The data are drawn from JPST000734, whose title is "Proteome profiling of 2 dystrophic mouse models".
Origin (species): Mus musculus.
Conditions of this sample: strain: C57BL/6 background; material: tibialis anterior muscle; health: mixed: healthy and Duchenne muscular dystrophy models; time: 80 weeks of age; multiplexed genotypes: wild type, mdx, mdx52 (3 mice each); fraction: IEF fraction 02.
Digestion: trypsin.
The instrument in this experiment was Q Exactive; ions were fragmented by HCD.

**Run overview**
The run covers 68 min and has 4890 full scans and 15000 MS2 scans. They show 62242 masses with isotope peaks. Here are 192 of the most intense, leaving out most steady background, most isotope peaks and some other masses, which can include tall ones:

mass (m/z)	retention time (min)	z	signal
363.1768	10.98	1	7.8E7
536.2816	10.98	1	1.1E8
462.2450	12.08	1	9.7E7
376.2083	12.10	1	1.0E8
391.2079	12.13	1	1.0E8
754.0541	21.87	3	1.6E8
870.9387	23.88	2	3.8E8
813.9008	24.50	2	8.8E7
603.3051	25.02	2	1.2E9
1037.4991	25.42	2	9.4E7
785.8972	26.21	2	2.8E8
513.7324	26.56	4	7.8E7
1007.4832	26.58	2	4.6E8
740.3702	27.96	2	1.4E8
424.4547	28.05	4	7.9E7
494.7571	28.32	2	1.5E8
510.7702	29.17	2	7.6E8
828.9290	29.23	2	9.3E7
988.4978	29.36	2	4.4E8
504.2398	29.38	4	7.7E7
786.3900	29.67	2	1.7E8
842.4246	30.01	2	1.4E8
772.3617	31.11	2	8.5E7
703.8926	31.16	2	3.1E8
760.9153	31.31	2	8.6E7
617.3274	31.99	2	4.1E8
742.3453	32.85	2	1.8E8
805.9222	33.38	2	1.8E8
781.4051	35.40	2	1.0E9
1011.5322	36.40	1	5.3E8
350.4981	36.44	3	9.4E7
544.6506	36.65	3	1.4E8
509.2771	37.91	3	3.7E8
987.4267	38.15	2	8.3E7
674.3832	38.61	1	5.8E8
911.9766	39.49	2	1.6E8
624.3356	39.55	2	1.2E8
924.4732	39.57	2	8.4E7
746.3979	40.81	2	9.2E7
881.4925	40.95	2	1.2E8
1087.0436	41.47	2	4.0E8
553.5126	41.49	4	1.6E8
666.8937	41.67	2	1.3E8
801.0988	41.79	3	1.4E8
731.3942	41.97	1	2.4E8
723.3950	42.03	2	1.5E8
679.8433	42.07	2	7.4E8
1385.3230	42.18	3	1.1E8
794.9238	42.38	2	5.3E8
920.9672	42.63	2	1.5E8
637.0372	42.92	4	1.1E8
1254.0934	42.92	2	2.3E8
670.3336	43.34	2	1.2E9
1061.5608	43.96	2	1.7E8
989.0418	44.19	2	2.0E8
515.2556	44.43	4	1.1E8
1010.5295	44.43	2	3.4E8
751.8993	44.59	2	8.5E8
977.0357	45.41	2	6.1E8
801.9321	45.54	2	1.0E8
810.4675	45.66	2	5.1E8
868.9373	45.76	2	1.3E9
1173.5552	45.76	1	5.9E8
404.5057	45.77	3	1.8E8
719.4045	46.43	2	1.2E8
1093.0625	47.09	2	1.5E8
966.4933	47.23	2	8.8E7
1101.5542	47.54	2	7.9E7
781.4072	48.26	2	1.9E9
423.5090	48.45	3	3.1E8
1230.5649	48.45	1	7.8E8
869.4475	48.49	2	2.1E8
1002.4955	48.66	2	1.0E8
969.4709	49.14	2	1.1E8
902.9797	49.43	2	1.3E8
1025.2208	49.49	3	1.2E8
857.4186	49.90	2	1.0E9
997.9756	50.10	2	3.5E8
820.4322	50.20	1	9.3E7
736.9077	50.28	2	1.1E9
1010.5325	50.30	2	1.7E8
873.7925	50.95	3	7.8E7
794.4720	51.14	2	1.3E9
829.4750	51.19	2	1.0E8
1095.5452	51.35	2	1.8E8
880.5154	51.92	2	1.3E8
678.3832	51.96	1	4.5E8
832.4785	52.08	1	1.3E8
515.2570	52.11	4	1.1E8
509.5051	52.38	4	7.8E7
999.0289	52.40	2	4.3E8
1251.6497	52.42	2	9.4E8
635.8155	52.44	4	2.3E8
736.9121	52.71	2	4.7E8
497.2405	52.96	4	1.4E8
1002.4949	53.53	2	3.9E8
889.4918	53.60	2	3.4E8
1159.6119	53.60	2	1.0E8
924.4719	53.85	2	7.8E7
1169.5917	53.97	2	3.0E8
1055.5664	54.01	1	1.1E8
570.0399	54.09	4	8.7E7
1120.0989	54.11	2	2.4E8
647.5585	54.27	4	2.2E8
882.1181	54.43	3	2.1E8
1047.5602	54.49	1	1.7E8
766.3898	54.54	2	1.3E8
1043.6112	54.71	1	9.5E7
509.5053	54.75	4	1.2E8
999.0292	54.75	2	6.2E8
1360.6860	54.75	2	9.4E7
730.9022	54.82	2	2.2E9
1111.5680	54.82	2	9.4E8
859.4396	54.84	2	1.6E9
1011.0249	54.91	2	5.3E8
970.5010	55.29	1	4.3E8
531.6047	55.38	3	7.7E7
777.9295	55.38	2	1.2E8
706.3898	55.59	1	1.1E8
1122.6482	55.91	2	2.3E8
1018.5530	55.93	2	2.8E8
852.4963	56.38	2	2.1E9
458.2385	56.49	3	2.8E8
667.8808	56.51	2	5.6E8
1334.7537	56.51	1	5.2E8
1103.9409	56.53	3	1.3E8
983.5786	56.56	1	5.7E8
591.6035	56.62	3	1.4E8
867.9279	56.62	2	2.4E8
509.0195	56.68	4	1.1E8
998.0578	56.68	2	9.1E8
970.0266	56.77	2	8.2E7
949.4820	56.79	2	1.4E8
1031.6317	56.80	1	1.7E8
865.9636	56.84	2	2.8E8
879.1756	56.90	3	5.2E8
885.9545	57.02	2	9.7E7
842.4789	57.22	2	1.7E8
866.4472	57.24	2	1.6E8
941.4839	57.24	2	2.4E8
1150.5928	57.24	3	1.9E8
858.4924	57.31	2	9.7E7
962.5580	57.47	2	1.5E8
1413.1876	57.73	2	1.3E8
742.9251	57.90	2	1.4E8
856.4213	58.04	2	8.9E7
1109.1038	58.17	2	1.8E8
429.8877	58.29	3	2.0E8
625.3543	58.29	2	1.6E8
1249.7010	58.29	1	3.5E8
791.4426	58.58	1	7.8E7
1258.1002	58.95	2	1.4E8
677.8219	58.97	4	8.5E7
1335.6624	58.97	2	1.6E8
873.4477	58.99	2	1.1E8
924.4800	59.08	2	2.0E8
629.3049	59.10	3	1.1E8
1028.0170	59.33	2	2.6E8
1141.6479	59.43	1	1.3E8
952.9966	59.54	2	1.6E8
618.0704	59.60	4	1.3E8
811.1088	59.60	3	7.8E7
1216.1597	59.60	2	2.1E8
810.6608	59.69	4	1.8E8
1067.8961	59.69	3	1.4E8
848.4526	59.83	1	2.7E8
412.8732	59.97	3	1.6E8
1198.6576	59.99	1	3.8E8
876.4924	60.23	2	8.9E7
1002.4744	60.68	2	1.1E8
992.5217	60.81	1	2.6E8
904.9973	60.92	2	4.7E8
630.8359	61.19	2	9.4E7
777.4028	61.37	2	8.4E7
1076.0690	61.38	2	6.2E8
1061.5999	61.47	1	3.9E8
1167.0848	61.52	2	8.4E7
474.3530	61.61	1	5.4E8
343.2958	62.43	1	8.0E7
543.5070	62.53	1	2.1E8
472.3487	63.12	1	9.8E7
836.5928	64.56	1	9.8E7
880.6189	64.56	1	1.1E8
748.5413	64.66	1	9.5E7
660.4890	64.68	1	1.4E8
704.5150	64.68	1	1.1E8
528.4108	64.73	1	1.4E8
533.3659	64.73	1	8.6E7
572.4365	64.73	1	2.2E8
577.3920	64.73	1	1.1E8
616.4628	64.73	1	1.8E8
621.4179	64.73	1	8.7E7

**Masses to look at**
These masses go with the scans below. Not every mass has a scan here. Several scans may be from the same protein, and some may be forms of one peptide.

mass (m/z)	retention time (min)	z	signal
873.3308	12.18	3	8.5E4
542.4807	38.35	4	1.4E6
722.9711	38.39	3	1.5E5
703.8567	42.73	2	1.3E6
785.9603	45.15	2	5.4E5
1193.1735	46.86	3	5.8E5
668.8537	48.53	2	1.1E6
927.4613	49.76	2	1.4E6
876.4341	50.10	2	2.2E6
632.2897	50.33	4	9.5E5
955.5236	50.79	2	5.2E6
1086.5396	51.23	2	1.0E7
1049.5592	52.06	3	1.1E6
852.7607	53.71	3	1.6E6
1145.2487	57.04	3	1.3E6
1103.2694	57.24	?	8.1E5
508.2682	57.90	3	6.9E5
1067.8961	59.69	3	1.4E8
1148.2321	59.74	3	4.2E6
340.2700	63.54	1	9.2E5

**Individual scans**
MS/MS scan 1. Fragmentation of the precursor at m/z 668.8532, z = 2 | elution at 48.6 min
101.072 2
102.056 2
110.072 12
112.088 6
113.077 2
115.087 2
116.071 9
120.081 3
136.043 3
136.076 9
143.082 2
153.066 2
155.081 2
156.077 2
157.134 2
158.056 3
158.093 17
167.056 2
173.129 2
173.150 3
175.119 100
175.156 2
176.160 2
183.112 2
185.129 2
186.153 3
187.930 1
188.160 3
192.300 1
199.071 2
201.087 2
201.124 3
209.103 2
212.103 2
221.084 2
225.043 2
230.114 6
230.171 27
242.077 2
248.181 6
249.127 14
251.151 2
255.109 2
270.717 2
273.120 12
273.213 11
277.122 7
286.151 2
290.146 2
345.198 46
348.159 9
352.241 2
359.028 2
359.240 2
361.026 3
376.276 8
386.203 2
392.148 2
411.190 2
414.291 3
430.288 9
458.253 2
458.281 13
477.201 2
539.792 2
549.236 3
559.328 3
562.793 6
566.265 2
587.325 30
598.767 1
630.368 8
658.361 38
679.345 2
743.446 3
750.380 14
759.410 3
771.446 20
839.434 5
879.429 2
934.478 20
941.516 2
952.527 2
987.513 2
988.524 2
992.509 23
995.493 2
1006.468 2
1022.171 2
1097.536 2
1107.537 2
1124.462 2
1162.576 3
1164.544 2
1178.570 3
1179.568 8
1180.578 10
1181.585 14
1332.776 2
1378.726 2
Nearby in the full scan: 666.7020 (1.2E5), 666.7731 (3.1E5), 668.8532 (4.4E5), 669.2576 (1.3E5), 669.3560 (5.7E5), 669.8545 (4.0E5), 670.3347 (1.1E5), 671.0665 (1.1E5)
Match: (+229.16)-DLEALM(+31.99)LDR (confidence 0.90)
Matched peaks:
- immonium E, 102.056
- immonium R-NH3, 112.088
- internal AL-CO, 157.134
- y1-NH3, 158.093
- y1, 175.119
- internal AL, 185.129
- internal EA, 201.087
- whole tag, 230.171
- internal LM(+31.99)-CO, 249.127
- y2-NH3, 273.120
- internal LM(+31.99), 277.122
- y2, 290.146
- b1, 345.198
- internal ALM(+31.99), 348.159
- y3-NH3, 386.203
- internal M(+31.99)LD, 392.148
- a2, 430.288
- b2, 458.281
- internal EALM(+31.99), 477.201
- y4-NH3, 549.236
- a3, 559.328
- y4, 566.265
- b3, 587.325
- a4, 630.368
- b4, 658.361
- y5, 679.345
- a5, 743.446
- y6, 750.380
- b5, 771.446
- y7, 879.429
- b6, 934.478
- y8, 992.509

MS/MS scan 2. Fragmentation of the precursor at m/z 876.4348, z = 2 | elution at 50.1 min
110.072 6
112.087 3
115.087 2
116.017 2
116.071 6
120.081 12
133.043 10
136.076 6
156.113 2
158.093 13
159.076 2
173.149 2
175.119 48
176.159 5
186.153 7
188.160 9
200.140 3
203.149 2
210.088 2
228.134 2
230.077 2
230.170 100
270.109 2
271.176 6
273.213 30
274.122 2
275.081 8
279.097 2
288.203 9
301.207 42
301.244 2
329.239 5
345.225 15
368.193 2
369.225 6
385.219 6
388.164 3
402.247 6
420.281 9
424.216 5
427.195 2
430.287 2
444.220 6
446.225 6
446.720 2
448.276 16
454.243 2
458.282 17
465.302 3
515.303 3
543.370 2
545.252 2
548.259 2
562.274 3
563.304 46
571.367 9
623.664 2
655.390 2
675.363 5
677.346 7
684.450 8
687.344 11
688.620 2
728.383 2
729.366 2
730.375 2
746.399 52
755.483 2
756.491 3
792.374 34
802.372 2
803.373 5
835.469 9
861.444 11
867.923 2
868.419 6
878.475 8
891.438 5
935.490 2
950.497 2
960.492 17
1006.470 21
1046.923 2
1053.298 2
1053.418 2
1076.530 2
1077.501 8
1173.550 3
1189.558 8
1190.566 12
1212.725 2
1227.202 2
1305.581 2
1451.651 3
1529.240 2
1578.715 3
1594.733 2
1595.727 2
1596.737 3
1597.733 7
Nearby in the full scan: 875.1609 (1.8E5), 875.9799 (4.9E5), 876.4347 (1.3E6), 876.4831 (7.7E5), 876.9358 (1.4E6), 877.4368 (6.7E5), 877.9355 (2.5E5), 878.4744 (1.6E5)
Match: (+229.16)-AFDNDVDALC(+57.02)NLR (confidence 0.99)
Matched peaks:
- immonium R-NH3, 112.087
- immonium F, 120.081
- immonium C(cam), 133.043
- y1-NH3, 158.093
- y1, 175.119
- internal NL-CO, 200.140
- internal NL, 228.134
- internal DN, 230.077
- whole tag, 230.170
- y2-NH3, 271.176
- a1, 273.213
- internal LC(+57.02), 274.122
- internal C(+57.02)N, 275.081
- y2, 288.203
- b1, 301.207
- y3-NH3, 385.219
- internal LC(+57.02)N, 388.164
- y3, 402.247
- a2, 420.281
- b2, 448.276
- y4-NH3, 545.252
- y4, 562.274
- b3, 563.304
- y5, 675.363
- b4, 677.346
- y6-NH3, 729.366
- y6, 746.399
- b5, 792.374
- precursor-NH3²⁺, 867.923
- b6, 891.438
- y8, 960.492
- b7, 1006.470
- b8, 1077.501
- b9-NH3, 1173.550
- y10, 1189.558
- y12, 1451.651

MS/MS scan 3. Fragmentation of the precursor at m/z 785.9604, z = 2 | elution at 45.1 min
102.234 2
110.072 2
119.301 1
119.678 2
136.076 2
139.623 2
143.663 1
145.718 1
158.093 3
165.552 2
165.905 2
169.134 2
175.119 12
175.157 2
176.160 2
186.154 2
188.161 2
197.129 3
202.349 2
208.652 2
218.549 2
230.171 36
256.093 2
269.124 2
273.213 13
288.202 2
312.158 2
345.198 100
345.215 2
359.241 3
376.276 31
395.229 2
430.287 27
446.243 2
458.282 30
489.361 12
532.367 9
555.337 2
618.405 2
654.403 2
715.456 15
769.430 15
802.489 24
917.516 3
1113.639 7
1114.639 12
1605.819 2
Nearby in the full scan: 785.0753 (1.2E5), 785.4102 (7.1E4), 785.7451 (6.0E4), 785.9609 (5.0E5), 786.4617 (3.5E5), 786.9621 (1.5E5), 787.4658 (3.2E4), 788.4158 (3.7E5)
Match: (+229.16)-DIPVDSPELK(+229.16) (confidence 0.99)
Matched peaks:
- internal PV-CO, 169.134
- internal PV, 197.129
- whole tag, 230.171
- internal PVD, 312.158
- b1, 345.198
- y1, 376.276
- a2, 430.287
- b2, 458.282
- y2, 489.361
- b3, 555.337
- y3, 618.405
- b4, 654.403
- y4, 715.456
- b5, 769.430
- y5, 802.489
- y6, 917.516
- y8, 1113.639

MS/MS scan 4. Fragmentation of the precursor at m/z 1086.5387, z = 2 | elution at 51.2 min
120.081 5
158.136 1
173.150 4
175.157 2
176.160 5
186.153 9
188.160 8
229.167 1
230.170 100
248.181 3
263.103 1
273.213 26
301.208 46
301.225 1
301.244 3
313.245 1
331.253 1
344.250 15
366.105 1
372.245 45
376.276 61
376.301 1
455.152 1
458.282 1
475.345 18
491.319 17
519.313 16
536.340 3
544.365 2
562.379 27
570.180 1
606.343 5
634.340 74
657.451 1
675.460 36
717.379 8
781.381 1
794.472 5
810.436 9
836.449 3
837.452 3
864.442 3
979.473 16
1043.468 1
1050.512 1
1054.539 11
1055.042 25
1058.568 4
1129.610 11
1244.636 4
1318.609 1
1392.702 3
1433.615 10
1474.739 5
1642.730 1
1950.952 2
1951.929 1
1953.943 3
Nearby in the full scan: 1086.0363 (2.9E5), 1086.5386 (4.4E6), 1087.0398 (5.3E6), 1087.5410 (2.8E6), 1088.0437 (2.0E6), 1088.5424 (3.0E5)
Match: (+229.16)-AAFDM(+15.99)FDAD(-18.01)GGGDISVK(+229.16) (confidence 0.45); else (+229.16)-AAFDM(+15.99)FDADGGGD(-18.01)ISVK(+229.16) (confidence 0.45)
Matched peaks for the first candidate:
- immonium F, 120.081
- whole tag, 230.170
- internal FD, 263.103
- a1, 273.213
- b1, 301.208
- a2, 344.250
- b2, 372.245
- y1, 376.276
- y2, 475.345
- a3, 491.319
- b3, 519.313
- y3-H2O, 544.365
- y3, 562.379
- a4, 606.343
- b4, 634.340
- y4-H2O, 657.451
- y4, 675.460
- b5-CH4SO, 717.379
- b5, 781.381
- b6-CH4SO, 864.442
- b7-CH4SO, 979.473
- b7, 1043.468
- b8-CH4SO, 1050.512
- precursor-CH4SO²⁺, 1054.539
- precursor-CH4SO²⁺ isotope, 1055.042
- y9, 1058.568
- y10, 1129.610
- y11, 1244.636
- b13-CH4SO, 1433.615
- y13-CH4SO, 1474.739

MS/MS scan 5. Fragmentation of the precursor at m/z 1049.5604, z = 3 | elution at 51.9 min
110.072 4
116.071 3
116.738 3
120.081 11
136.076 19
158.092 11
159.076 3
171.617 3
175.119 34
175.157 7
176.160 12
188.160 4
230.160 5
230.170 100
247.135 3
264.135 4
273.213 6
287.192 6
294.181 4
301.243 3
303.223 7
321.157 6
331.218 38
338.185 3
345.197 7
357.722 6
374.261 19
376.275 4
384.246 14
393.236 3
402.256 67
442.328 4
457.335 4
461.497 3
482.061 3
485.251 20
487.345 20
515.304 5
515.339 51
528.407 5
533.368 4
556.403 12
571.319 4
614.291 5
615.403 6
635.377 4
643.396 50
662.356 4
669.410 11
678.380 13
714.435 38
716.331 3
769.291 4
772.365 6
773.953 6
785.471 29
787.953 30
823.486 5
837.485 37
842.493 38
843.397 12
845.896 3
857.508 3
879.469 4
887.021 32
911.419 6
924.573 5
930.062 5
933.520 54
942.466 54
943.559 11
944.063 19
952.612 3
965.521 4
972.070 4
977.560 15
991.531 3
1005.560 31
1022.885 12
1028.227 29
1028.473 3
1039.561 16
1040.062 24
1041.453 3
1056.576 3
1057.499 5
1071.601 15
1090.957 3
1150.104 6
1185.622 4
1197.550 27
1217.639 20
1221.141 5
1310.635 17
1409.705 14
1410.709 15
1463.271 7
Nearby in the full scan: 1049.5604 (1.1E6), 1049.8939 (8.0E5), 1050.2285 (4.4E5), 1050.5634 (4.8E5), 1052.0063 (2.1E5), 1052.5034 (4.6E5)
Match: (+229.16)-TAIQAAGYPDK(+229.16)VVIGM(+15.99)DVAASEFYR (confidence 0.99)
Matched peaks:
- immonium F, 120.081
- immonium Y, 136.076
- y1-NH3, 158.092
- internal AS, 159.076
- y1, 175.119
- whole tag, 230.170
- a1, 303.223
- y2-NH3, 321.157
- b1, 331.218
- y2, 338.185
- a2, 374.261
- b2-H2O, 384.246
- b2, 402.256
- internal K(+229.16)V, 457.335
- y3, 485.251
- a3, 487.345
- b3, 515.339
- internal K(+229.16)VV, 556.403
- y4, 614.291
- a4, 615.403
- b4, 643.396
- internal PDK(+229.16)V, 669.410
- b5, 714.435
- y6, 772.365
- b6, 785.471
- b11²⁺, 787.953
- b12²⁺, 837.485
- b7, 842.493
- y7, 843.397
- b13²⁺, 887.021
- y15-CH4SO²⁺, 933.520
- y8, 942.466
- b14²⁺, 943.559
- b14²⁺ isotope, 944.063
- y15²⁺, 965.521
- b15²⁺, 972.070
- a8, 977.560
- b8, 1005.560
- precursor-CH4SO³⁺, 1028.227
- y9, 1057.499
- y11-CH4SO, 1197.550
- b10, 1217.639
- y12-CH4SO, 1310.635
- y13-CH4SO, 1409.705
- y13-CH4SO isotope, 1410.709

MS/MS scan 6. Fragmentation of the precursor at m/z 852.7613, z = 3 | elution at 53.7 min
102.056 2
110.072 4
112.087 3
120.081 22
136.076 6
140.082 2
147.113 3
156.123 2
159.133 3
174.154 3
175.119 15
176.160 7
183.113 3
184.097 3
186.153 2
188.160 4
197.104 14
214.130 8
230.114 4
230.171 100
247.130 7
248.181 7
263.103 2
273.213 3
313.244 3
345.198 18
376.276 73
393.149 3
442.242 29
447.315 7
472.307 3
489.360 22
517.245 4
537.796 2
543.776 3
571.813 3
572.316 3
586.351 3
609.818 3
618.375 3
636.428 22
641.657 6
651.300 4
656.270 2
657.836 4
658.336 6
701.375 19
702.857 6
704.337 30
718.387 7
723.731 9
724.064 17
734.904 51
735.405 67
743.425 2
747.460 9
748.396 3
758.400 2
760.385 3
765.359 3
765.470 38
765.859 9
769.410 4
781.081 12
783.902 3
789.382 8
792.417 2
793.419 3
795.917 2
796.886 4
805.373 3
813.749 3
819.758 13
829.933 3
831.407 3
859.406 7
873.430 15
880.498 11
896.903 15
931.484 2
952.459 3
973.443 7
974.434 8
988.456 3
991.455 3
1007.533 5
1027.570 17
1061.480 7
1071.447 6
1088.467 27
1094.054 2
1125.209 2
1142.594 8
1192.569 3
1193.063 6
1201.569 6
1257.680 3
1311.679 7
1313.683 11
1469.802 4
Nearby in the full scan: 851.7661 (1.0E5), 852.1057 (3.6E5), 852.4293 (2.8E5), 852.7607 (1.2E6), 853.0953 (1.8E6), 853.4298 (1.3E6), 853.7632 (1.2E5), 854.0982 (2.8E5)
Match: (+229.16)-DGDK(+100.02)NNDGRIDFDEFLK(+229.16) (confidence 0.90)
Matched peaks:
- immonium E, 102.056
- immonium R-NH3, 112.087
- immonium F, 120.081
- whole tag, 230.171
- b1, 345.198
- y1, 376.276
- internal DGRI, 442.242
- y2, 489.360
- b3, 517.245
- y3, 636.428
- b9²⁺, 651.300
- y10²⁺, 734.904
- y10²⁺ isotope, 735.405
- y4-H2O, 747.460
- b11²⁺, 765.359
- y4, 765.470
- y11-NH3²⁺, 783.902
- y11²⁺, 792.417
- a5, 831.407
- b5, 859.406
- y5, 880.498
- b6, 973.443
- y6, 1027.570
- b7-NH3, 1071.447
- b7, 1088.467
- y7, 1142.594

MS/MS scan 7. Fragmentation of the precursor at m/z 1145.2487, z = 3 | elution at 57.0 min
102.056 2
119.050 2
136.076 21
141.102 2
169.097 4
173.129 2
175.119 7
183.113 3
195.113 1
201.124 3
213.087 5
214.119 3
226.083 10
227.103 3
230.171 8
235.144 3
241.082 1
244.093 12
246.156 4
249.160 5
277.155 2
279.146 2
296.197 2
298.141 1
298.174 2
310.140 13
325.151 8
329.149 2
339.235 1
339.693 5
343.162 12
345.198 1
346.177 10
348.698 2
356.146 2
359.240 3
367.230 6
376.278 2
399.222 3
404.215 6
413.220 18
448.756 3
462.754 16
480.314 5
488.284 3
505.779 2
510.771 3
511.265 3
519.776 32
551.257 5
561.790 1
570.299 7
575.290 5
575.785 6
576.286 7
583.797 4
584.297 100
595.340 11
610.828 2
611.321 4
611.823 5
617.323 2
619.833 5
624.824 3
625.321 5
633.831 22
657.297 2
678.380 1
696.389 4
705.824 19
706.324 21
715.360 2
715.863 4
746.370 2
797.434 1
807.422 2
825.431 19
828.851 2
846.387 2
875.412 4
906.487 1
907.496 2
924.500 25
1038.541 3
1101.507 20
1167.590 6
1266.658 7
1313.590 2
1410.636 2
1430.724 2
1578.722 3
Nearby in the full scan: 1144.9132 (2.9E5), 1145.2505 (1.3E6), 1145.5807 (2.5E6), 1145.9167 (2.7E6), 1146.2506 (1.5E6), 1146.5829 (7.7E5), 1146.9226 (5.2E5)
Match: (+229.16)-HLDTEVNEVYISLLPAPPDPEEEEEIAR (confidence 0.99)
Matched peaks:
- immonium E, 102.056
- immonium Y, 136.076
- internal PA-CO, 141.102
- internal PA, 169.097
- internal IS-CO, 173.129
- y1, 175.119
- internal IS-H2O, 183.113
- internal PP, 195.113
- internal IS, 201.124
- internal PD, 213.087
- internal VN, 214.119
- internal NE-H2O, 226.083
- internal PE, 227.103
- whole tag, 230.171
- internal NE, 244.093
- y2, 246.156
- internal YI-CO, 249.160
- internal YI, 277.155
- b3²⁺, 298.174
- internal PPD, 310.140
- internal EVN-H2O, 325.151
- a1, 339.235
- b4-H2O²⁺, 339.693
- internal EVN, 343.162
- b4²⁺, 348.698
- internal PEE, 356.146
- y3, 359.240
- b1, 367.230
- b5-H2O²⁺, 404.215
- b5²⁺, 413.220
- b6²⁺, 462.754
- b2, 480.314
- y4, 488.284
- b7-H2O²⁺, 510.771
- b7-NH3²⁺, 511.265
- b7²⁺, 519.776
- y9²⁺, 551.257
- b8-H2O²⁺, 575.290
- b8-NH3²⁺, 575.785
- b8-NH3²⁺ isotope, 576.286
- b8²⁺, 584.297
- b3, 595.340
- y5, 617.323
- b9-H2O²⁺, 624.824
- b9-NH3²⁺, 625.321
- b9²⁺, 633.831
- y11²⁺, 657.297
- b4-H2O, 678.380
- b4, 696.389
- y12²⁺, 705.824
- y12²⁺ isotope, 706.324
- b10²⁺, 715.360
- y6, 746.370
- a5, 797.434
- b5-H2O, 807.422
- b5, 825.431
- y7, 875.412
- b6-H2O, 906.487
- b6, 924.500
- b7, 1038.541
- y9, 1101.507
- b8, 1167.590
- b9, 1266.658
- y11, 1313.590
- y12, 1410.636
- y14, 1578.722

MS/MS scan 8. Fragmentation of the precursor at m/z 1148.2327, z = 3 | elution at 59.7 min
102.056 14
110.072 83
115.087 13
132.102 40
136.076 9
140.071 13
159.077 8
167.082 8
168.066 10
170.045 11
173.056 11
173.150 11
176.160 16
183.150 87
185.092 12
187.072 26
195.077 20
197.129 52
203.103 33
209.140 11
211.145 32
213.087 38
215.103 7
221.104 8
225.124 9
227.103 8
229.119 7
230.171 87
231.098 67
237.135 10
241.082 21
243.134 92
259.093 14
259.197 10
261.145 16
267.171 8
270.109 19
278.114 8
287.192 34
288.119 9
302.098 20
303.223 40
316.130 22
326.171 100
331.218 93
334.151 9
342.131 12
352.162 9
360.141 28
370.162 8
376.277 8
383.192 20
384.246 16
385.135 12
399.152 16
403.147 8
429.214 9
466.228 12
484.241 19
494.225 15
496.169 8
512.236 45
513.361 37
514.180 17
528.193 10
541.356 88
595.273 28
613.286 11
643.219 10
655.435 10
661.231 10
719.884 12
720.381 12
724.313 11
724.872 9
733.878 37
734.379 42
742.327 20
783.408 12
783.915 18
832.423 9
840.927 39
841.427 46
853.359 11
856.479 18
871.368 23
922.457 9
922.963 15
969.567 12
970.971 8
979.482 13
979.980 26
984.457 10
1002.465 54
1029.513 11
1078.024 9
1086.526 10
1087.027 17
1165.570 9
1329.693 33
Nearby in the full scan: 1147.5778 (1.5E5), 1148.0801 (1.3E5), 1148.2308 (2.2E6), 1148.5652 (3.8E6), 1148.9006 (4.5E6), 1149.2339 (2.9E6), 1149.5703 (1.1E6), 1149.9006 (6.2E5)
Match: (+229.16)-TPIPW(+31.99)LSSGEHVDYNVDVGIPLDGETEEL (confidence 0.90)
Matched peaks:
- immonium E, 102.056
- immonium H, 110.072
- y1, 132.102
- immonium Y, 136.076
- whole tag, 230.171
- y2-H2O, 243.134
- y2, 261.145
- internal GET-H2O, 270.109
- internal GET, 288.119
- internal DGE, 302.098
- a1, 303.223
- internal PLD, 326.171
- b1, 331.218
- internal ETE-H2O, 342.131
- internal HVD, 352.162
- internal ETE, 360.141
- internal PLDG, 383.192
- internal DGET, 403.147
- internal IPW(+31.99), 429.214
- internal PLDGE, 512.236
- a3, 513.361
- b3, 541.356
- internal PLDGET, 613.286
- b11-H2O²⁺, 724.872
- b11²⁺, 733.878
- b11²⁺ isotope, 734.379
- b12²⁺, 783.408
- b12²⁺ isotope, 783.915
- b13²⁺, 840.927
- b13²⁺ isotope, 841.427
- b5, 856.479
- b14²⁺, 922.457
- b14²⁺ isotope, 922.963
- b6, 969.567
- b15-NH3²⁺, 970.971
- b15²⁺, 979.482
- b15²⁺ isotope, 979.980
- y9-H2O, 984.457
- y9, 1002.465
- b17-NH3²⁺, 1078.024
- b17²⁺, 1086.526
- b17²⁺ isotope, 1087.027
- b10, 1329.693

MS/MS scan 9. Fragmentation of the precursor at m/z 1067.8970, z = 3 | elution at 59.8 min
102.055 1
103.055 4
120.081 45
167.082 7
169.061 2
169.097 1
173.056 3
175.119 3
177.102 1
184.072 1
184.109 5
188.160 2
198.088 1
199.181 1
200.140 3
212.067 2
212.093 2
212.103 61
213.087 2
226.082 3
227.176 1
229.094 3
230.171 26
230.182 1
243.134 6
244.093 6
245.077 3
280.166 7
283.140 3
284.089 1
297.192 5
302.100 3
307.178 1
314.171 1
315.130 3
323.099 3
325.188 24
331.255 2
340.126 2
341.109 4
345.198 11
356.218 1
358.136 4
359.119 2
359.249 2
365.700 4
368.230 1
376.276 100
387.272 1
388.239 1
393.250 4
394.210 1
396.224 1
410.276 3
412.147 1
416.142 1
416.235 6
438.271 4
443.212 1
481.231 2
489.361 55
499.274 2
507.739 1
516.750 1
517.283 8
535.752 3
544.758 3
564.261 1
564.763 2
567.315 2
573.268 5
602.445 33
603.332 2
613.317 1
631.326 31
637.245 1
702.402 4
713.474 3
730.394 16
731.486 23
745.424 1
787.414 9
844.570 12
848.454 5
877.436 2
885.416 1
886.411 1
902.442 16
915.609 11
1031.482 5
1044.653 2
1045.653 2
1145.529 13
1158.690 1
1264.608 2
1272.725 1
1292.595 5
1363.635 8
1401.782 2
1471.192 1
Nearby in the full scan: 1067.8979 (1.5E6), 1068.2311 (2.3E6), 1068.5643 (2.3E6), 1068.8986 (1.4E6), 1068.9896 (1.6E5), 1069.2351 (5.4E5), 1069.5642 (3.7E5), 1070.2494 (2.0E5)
Match: (+229.16)-DATNVGDEGGFAPNILENNEALELLK(+229.16) (confidence 0.99)
Matched peaks:
- immonium E, 102.055
- immonium F, 120.081
- internal AP, 169.097
- internal GD, 173.056
- internal PN-CO, 184.109
- internal IL-CO, 199.181
- internal PN, 212.103
- internal EN-H2O, 226.082
- internal IL, 227.176
- internal NN, 229.094
- whole tag, 230.171
- internal LE, 243.134
- internal EN, 244.093
- internal DE, 245.077
- internal APN, 283.140
- internal GDE-H2O, 284.089
- internal GDE, 302.100
- internal EAL, 314.171
- internal NEA, 315.130
- internal PNI, 325.188
- internal ENN-H2O, 340.126
- b1, 345.198
- internal ILE, 356.218
- internal ENN, 358.136
- internal GDEG, 359.119
- y1-NH3, 359.249
- y1, 376.276
- a2, 388.239
- internal APNI, 396.224
- b2, 416.235
- internal PNIL, 438.271
- internal EALE, 443.212
- y2, 489.361
- b3-H2O, 499.274
- b3, 517.283
- internal PNILE, 567.315
- y3, 602.445
- a4, 603.332
- b4-H2O, 613.317
- b4, 631.326
- a5, 702.402
- y4-H2O, 713.474
- b5, 730.394
- y4, 731.486
- b6, 787.414
- y5, 844.570
- b7-NH3, 885.416
- b7-NH3 isotope, 886.411
- b7, 902.442
- y6, 915.609
- b8, 1031.482
- y7, 1044.653
- y7 isotope, 1045.653
- b10, 1145.529
- y8, 1158.690
- a11, 1264.608
- b11, 1292.595
- b12, 1363.635
- y10, 1401.782

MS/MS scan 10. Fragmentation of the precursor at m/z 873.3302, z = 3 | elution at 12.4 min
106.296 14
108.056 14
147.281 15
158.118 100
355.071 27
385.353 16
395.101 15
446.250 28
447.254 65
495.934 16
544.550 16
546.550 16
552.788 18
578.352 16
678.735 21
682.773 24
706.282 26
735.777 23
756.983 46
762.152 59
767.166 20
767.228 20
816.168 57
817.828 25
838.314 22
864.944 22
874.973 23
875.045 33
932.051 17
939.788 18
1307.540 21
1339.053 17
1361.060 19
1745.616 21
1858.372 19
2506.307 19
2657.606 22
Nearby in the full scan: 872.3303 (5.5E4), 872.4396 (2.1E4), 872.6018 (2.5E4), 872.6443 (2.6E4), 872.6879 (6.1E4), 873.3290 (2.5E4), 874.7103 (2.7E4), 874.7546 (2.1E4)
Match: no confident match

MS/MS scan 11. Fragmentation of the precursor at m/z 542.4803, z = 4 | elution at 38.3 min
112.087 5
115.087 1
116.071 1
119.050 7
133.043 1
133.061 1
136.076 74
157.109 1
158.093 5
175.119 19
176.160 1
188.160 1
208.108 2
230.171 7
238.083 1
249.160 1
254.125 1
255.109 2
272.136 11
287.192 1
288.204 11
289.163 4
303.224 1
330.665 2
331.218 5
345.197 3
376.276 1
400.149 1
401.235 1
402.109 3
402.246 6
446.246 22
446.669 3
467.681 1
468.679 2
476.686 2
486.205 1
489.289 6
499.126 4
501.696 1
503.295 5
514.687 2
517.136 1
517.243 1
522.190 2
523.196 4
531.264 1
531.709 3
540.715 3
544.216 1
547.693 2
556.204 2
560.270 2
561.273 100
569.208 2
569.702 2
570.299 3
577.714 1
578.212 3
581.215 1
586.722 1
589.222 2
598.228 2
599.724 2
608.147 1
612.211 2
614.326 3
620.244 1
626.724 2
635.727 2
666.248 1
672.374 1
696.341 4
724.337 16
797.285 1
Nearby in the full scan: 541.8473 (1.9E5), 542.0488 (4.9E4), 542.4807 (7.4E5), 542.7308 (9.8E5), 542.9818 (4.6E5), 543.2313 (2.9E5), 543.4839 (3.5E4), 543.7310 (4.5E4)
Match: (+229.16)-TDDYLDQPC(+57.02)C(+57.02)ETINR, carrying a potassium ion in place of a proton (+37.956 Da) at an undetermined site (confidence 0.90)
Matched peaks:
- immonium R-NH3, 112.087
- immonium C(cam), 133.043
- immonium Y, 136.076
- y1-H2O, 157.109
- y1-NH3, 158.093
- y1, 175.119
- whole tag, 230.171
- y2-NH3, 272.136
- y2, 289.163
- a1, 303.224
- b1, 331.218
- y3, 402.246
- b2, 446.246
- y4, 503.295
- b3, 561.273
- y9-NH3²⁺, 599.724
- a4, 696.341
- b4, 724.337

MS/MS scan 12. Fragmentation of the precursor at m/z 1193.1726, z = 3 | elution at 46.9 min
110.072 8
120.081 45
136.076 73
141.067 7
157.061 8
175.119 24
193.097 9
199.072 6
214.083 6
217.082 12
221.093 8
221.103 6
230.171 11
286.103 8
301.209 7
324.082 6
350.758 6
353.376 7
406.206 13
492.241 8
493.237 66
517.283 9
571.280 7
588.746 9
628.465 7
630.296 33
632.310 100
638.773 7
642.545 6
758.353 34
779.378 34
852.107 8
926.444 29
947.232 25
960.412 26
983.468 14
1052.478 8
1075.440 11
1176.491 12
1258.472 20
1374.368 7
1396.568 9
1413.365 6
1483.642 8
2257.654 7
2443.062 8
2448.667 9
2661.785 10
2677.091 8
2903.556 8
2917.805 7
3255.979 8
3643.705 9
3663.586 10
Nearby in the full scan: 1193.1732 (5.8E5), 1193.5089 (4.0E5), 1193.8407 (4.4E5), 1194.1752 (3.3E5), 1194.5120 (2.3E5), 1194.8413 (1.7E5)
Match: (+229.16)-ASEDFFGSSSGYSSEDDLAGYTDSDQHSSGSR (confidence 0.90)
Matched peaks:
- immonium H, 110.072
- immonium F, 120.081
- immonium Y, 136.076
- y1, 175.119
- internal GY-CO, 193.097
- internal SE-H2O, 199.072
- internal SE, 217.082
- internal GY, 221.093
- whole tag, 230.171
- b1, 301.209
- y4, 406.206
- y5, 493.237
- b3, 517.283
- y11²⁺, 588.746
- y6, 630.296
- b4, 632.310
- y7, 758.353
- b5, 779.378
- b6, 926.444
- y9, 960.412
- b7, 983.468
- y10, 1075.440
- y11, 1176.491
- y13, 1396.568

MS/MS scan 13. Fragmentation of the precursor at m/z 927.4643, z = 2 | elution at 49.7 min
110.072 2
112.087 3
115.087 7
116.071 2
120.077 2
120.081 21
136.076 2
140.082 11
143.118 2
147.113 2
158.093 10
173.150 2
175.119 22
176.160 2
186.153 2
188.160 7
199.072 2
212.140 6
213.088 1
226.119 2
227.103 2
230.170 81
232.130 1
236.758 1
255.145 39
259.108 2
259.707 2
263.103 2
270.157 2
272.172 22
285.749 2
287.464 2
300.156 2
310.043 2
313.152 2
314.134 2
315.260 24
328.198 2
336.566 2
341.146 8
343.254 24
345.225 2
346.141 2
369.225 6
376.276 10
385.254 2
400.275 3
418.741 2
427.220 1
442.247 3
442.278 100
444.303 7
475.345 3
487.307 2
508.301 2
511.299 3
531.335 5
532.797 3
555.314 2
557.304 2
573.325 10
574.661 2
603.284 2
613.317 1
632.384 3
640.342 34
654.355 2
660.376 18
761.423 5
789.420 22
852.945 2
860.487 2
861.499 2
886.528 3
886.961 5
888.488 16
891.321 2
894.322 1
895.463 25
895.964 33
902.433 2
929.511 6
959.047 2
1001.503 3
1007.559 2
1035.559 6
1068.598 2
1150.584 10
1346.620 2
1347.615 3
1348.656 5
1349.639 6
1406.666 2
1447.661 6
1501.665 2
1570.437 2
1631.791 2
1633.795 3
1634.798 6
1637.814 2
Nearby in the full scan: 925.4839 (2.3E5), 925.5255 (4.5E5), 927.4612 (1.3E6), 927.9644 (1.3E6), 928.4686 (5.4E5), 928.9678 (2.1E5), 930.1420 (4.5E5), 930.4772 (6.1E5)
Match: (+229.16)-LTSEEVFDM(+15.99)DGIPR (confidence 0.99)
Matched peaks:
- immonium R-NH3, 112.087
- immonium F, 120.081
- y1-NH3, 158.093
- y1, 175.119
- whole tag, 230.170
- y2-NH3, 255.145
- internal FD, 263.103
- y2, 272.172
- a1, 315.260
- b1, 343.254
- y3, 385.254
- y4, 442.278
- b2, 444.303
- b3, 531.335
- y5, 557.304
- a4, 632.384
- y6-CH4SO, 640.342
- b4, 660.376
- a5, 761.423
- b5, 789.420
- a6, 860.487
- b6, 888.488
- precursor-CH4SO²⁺, 895.463
- precursor-CH4SO²⁺ isotope, 895.964
- y8-CH4SO, 902.433
- y9-CH4SO, 1001.503
- a7, 1007.559
- b7, 1035.559
- b8, 1150.584
- y12-CH4SO, 1346.620
- y12-CH4SO isotope, 1347.615
- b10-CH4SO, 1348.656
- y13-CH4SO, 1447.661

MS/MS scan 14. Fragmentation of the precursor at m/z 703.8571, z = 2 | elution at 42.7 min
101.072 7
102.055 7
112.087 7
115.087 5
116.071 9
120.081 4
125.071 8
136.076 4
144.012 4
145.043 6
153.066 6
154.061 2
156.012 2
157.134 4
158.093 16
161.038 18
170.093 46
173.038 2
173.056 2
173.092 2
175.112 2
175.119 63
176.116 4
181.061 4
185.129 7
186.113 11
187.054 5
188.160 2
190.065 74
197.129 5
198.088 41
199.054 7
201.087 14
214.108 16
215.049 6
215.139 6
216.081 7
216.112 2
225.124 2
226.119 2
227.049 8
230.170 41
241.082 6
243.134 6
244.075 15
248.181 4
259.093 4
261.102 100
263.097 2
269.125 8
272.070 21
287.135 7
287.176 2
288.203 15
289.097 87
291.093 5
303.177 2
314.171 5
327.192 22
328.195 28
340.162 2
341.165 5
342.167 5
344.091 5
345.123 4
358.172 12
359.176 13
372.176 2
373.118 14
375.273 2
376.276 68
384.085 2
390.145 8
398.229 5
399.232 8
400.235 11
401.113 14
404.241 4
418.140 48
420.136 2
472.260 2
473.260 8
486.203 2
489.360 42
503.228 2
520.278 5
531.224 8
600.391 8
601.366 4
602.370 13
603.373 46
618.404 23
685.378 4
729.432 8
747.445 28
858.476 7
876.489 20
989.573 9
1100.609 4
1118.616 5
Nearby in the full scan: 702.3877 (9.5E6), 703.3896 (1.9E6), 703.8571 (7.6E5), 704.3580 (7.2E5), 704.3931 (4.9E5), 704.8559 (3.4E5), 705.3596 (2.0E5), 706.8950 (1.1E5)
Match: no peptide assigned

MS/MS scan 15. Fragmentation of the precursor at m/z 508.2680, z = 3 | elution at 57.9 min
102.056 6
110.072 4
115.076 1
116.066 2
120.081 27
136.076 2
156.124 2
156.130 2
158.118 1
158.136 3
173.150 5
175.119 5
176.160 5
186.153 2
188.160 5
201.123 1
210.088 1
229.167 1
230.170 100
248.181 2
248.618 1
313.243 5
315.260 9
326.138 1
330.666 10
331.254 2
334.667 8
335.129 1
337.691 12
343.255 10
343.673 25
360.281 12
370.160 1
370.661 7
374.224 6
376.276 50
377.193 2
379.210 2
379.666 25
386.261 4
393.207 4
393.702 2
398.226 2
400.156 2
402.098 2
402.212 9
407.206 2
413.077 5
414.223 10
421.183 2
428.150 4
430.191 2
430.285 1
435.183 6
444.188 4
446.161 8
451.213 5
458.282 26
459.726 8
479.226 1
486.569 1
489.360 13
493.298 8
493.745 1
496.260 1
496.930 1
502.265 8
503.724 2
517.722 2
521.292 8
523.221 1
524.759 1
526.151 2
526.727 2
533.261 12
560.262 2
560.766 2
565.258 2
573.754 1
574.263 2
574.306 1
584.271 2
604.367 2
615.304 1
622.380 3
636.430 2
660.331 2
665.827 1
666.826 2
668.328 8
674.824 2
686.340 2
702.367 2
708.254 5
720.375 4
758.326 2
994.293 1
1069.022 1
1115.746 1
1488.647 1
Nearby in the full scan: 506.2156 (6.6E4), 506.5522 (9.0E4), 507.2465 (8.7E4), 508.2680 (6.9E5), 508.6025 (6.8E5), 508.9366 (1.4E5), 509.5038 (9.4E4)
Relative to scan 6, the neutral mass is about 1033.48 Da lighter. The peaks in common include scan 6's y1, y2 and y3.
Match: (+229.16)-IDFDEFLK(+229.16) plus a calcium ion in place of two protons (+37.947 Da), site not determined (confidence 0.90)
Matched peaks:
- immonium E, 102.056
- immonium F, 120.081
- whole tag, 230.170
- a1, 315.260
- b1, 343.255
- y1, 376.276
- a2, 430.285
- y5-NH3²⁺, 451.213
- b2, 458.282
- y5²⁺, 459.726
- y2, 489.360
- precursor-H2O³⁺, 502.265
- y6²⁺, 533.261
- y3, 636.430
- b4, 758.326

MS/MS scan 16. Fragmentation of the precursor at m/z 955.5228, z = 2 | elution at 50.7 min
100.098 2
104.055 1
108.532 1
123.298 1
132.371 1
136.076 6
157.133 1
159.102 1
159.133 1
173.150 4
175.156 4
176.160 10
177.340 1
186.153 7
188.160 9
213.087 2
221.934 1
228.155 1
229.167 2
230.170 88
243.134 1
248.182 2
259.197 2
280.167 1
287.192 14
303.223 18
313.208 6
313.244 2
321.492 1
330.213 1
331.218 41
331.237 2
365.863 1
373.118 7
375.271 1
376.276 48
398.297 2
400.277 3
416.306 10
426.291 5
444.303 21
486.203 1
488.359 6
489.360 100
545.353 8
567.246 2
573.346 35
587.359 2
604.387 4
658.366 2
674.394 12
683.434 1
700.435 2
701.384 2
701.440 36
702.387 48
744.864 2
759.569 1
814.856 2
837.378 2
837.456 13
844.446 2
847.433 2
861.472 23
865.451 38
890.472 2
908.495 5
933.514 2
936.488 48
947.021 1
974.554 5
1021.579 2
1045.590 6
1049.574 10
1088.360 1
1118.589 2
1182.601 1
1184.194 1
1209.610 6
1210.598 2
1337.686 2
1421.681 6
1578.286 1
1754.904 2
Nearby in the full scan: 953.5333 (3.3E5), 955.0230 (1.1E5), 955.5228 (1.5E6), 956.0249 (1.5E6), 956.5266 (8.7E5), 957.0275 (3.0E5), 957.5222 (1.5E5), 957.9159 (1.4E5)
Match: (+229.16)-TIEEYAIC(+57.02)PDLK(+229.16) (confidence 0.99)
Matched peaks:
- immonium Y, 136.076
- internal PD, 213.087
- whole tag, 230.170
- internal IE, 243.134
- a1, 303.223
- b1, 331.218
- internal C(+57.02)PD, 373.118
- y1, 376.276
- a2, 416.306
- b2-H2O, 426.291
- b2, 444.303
- internal IC(+57.02)PD, 486.203
- y2, 489.360
- a3, 545.353
- b3, 573.346
- y3-NH3, 587.359
- y3, 604.387
- a4, 674.394
- y4-H2O, 683.434
- y4, 701.440
- b4, 702.387
- a5, 837.456
- y5-NH3, 844.446
- b5-H2O, 847.433
- y5, 861.472
- b5, 865.451
- a6, 908.495
- b6, 936.488
- y6, 974.554
- a7, 1021.579
- y7, 1045.590
- b7, 1049.574
- b8, 1209.610
- b10, 1421.681

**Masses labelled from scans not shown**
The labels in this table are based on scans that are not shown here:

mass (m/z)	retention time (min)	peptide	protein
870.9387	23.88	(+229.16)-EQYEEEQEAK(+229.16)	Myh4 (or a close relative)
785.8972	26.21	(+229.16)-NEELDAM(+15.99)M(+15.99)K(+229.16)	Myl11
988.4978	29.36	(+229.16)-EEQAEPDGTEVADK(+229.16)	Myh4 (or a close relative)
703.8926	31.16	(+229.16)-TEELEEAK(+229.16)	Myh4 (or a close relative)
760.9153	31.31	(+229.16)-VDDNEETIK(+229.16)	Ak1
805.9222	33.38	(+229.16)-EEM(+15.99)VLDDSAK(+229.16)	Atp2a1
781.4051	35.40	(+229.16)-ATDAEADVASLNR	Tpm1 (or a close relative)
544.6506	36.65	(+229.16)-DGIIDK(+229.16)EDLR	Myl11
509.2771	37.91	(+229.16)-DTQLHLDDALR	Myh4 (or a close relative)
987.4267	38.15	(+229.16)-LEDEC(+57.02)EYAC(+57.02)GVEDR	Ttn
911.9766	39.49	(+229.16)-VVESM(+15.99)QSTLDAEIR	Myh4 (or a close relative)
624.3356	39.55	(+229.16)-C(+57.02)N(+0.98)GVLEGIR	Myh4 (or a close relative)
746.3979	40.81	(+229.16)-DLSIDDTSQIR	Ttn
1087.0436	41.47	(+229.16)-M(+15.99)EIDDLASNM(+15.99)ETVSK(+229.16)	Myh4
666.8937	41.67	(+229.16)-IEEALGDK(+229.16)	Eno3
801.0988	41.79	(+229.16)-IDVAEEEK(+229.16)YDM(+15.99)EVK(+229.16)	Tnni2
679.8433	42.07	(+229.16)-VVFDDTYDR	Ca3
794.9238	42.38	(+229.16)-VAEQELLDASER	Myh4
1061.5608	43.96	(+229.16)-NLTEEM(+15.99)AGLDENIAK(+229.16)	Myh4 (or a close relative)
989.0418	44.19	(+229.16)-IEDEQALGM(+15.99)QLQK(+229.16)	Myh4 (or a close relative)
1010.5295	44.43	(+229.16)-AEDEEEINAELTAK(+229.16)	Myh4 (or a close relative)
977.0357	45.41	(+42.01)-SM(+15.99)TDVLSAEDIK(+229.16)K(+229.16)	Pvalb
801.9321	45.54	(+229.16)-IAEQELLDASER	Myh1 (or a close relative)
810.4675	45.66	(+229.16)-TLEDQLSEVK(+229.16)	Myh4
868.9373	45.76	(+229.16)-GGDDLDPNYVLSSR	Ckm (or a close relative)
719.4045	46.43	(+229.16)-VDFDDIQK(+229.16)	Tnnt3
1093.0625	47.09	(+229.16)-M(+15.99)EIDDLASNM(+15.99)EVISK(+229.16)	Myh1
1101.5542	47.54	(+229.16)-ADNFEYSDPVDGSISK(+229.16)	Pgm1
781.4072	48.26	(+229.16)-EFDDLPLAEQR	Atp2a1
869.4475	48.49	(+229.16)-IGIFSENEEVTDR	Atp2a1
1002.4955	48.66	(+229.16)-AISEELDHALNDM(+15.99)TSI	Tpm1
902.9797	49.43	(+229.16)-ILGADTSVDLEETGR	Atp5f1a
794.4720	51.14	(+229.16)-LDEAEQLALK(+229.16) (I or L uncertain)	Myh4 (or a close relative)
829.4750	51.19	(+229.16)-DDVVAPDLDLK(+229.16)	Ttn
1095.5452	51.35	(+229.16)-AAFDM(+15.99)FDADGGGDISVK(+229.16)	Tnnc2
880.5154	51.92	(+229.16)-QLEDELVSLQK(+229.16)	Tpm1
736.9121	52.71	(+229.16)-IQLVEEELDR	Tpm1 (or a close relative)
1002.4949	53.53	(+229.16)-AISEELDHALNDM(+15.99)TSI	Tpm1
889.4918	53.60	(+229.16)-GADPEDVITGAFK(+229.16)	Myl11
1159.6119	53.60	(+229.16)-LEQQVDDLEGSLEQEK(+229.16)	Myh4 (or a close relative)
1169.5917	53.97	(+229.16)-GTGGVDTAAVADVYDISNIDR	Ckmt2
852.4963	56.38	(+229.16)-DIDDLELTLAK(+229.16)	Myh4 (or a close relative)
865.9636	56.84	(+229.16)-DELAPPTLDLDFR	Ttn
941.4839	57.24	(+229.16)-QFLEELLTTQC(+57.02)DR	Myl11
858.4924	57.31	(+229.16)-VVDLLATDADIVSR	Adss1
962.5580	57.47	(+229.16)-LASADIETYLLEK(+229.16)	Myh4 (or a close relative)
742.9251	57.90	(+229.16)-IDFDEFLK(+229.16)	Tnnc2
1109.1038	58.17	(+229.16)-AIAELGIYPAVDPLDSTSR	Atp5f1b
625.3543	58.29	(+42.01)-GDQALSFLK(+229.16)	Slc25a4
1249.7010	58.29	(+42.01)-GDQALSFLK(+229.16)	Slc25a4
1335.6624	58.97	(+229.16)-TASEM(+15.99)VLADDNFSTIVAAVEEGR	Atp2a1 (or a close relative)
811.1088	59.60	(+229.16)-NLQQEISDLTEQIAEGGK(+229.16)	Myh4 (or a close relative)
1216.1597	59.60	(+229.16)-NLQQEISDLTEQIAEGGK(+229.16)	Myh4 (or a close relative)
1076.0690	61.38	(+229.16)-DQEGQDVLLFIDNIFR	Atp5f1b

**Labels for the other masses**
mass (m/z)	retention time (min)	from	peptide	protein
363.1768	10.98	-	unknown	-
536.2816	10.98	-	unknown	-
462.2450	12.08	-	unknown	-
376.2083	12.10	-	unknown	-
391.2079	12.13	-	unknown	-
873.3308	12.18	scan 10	unknown	-
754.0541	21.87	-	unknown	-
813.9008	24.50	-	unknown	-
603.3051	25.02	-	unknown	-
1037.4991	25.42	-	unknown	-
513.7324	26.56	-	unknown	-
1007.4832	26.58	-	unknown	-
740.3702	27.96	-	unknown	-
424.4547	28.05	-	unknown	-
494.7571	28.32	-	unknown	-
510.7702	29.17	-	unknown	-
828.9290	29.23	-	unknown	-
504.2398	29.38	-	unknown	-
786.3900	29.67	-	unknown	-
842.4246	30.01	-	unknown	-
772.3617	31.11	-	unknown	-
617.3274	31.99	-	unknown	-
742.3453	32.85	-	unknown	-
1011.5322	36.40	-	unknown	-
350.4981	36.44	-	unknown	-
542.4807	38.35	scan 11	(+229.16)-TDDYLDQPC(+57.02)C(+57.02)ETINR + a potassium ion in place of a proton (+37.956 Da) (site open)	Gdi2
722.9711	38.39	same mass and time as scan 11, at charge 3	(+229.16)-TDDYLDQPC(+57.02)C(+57.02)ETINR with a potassium ion in place of a proton (+37.956 Da); the site is not settled	Gdi2
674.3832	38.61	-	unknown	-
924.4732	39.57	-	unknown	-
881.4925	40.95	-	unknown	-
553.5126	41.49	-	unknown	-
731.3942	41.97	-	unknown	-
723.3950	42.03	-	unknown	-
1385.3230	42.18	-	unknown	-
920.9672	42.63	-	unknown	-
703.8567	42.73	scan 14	unknown	-
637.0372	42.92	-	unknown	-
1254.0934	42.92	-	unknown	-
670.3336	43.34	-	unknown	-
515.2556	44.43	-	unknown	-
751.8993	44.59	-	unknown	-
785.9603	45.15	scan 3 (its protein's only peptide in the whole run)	(+229.16)-DIPVDSPELK(+229.16)	Kng1 (rests on one peptide)
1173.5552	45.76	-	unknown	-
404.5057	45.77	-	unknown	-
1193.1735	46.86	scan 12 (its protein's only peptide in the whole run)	(+229.16)-ASEDFFGSSSGYSSEDDLAGYTDSDQHSSGSR	Sun2 (rests on one peptide)
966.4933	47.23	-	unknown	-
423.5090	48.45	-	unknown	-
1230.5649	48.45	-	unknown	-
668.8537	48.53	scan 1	(+229.16)-DLEALM(+31.99)LDR	Pgm1
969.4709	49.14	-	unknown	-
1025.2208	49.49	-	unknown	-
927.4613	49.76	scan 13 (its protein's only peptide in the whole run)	(+229.16)-LTSEEVFDM(+15.99)DGIPR	Ppp3cb (rests on one peptide)
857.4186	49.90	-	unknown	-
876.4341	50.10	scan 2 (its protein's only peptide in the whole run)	(+229.16)-AFDNDVDALC(+57.02)NLR	Pccb (rests on one peptide)
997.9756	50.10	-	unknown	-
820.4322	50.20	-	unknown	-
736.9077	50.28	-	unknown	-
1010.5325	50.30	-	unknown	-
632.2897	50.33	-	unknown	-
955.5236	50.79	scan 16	(+229.16)-TIEEYAIC(+57.02)PDLK(+229.16)	Pgm1
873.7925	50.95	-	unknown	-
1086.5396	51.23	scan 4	(+229.16)-AAFDM(+15.99)FDAD(-18.01)GGGDISVK(+229.16) (site uncertain)	Tnnc2
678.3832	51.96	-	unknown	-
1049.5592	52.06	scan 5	(+229.16)-TAIQAAGYPDK(+229.16)VVIGM(+15.99)DVAASEFYR	Eno3
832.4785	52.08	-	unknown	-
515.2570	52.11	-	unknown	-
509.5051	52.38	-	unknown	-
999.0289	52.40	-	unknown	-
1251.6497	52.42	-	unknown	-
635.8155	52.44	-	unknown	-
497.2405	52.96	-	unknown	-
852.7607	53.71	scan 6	(+229.16)-DGDK(+100.02)NNDGRIDFDEFLK(+229.16)	Tnnc2
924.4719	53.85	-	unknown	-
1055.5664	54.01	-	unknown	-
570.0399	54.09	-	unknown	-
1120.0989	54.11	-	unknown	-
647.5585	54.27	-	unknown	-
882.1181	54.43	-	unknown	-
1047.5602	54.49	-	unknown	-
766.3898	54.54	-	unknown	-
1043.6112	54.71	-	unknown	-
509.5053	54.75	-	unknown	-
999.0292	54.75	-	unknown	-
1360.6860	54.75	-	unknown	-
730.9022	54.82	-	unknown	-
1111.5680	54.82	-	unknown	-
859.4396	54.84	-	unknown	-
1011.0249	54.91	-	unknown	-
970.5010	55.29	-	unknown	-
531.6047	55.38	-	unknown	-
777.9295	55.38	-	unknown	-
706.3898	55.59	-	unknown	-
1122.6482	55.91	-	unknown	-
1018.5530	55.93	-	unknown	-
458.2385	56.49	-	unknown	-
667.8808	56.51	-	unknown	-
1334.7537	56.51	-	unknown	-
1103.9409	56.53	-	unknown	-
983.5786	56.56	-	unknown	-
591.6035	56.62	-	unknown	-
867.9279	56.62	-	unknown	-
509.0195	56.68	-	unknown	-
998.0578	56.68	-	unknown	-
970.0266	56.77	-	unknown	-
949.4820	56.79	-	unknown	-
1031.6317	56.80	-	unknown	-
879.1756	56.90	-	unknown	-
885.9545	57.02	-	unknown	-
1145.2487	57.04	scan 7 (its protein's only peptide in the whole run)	(+229.16)-HLDTEVNEVYISLLPAPPDPEEEEEIAR	Hspb2 (rests on one peptide)
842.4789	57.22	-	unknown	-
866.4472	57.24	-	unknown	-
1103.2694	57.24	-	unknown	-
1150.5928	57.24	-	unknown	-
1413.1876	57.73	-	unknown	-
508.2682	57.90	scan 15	(+229.16)-IDFDEFLK(+229.16) with a calcium ion in place of two protons (+37.947 Da) (unlocalised)	Tnnc2
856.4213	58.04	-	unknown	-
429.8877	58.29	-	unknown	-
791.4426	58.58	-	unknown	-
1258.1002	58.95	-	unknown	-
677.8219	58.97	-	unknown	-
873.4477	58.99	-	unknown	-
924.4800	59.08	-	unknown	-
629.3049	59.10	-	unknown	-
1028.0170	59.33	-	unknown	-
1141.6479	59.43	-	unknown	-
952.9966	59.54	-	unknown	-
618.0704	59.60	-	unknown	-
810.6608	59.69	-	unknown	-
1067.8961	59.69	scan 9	(+229.16)-DATNVGDEGGFAPNILENNEALELLK(+229.16)	Eno3
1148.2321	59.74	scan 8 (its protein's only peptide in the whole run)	(+229.16)-TPIPW(+31.99)LSSGEHVDYNVDVGIPLDGETEEL	Myoz1 (rests on one peptide)
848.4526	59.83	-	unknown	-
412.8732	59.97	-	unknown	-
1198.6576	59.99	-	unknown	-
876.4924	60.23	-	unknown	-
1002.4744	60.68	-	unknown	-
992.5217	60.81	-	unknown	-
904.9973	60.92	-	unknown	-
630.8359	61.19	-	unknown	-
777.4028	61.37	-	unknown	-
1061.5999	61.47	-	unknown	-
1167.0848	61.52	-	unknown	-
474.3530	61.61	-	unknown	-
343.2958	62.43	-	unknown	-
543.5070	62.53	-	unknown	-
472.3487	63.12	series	likely a PEG-type polymer or detergent, in a series 44.026 Da apart in neutral mass	-
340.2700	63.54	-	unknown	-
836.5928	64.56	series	likely a PEG-type polymer or detergent, in a series 44.026 Da apart in neutral mass	-
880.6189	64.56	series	likely a PEG-type polymer or detergent, in a series 44.026 Da apart in neutral mass	-
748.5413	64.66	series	likely a PEG-type polymer or detergent, in a series 44.026 Da apart in neutral mass	-
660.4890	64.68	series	likely a PEG-type polymer or detergent, in a series 44.026 Da apart in neutral mass	-
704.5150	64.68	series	likely a PEG-type polymer or detergent, in a series 44.026 Da apart in neutral mass	-
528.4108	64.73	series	likely a PEG-type polymer or detergent, in a series 44.026 Da apart in neutral mass	-
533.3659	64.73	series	likely a PEG-type polymer or detergent, in a series 44.026 Da apart in neutral mass	-
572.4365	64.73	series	likely a PEG-type polymer or detergent, in a series 44.026 Da apart in neutral mass	-
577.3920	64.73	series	likely a PEG-type polymer or detergent, in a series 44.026 Da apart in neutral mass	-
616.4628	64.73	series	likely a PEG-type polymer or detergent, in a series 44.026 Da apart in neutral mass	-
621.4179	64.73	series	likely a PEG-type polymer or detergent, in a series 44.026 Da apart in neutral mass	-

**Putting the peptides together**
- Scans 1 and 16: 2 peptides of Phosphoglucomutase-1 (Pgm1, Q9D0F9). These scans cover residues 153-164 and 444-452 of its 562 residues.
- Scans 4, 6 and 15: 3 peptides of Troponin C, skeletal muscle (Tnnc2, P20801). These scans cover residues 22-38 and 138-154 of its 160 residues.
- Scans 5 and 9: 2 peptides of Beta-enolase (Eno3, P21550). These scans cover residues 203-253 of its 434 residues.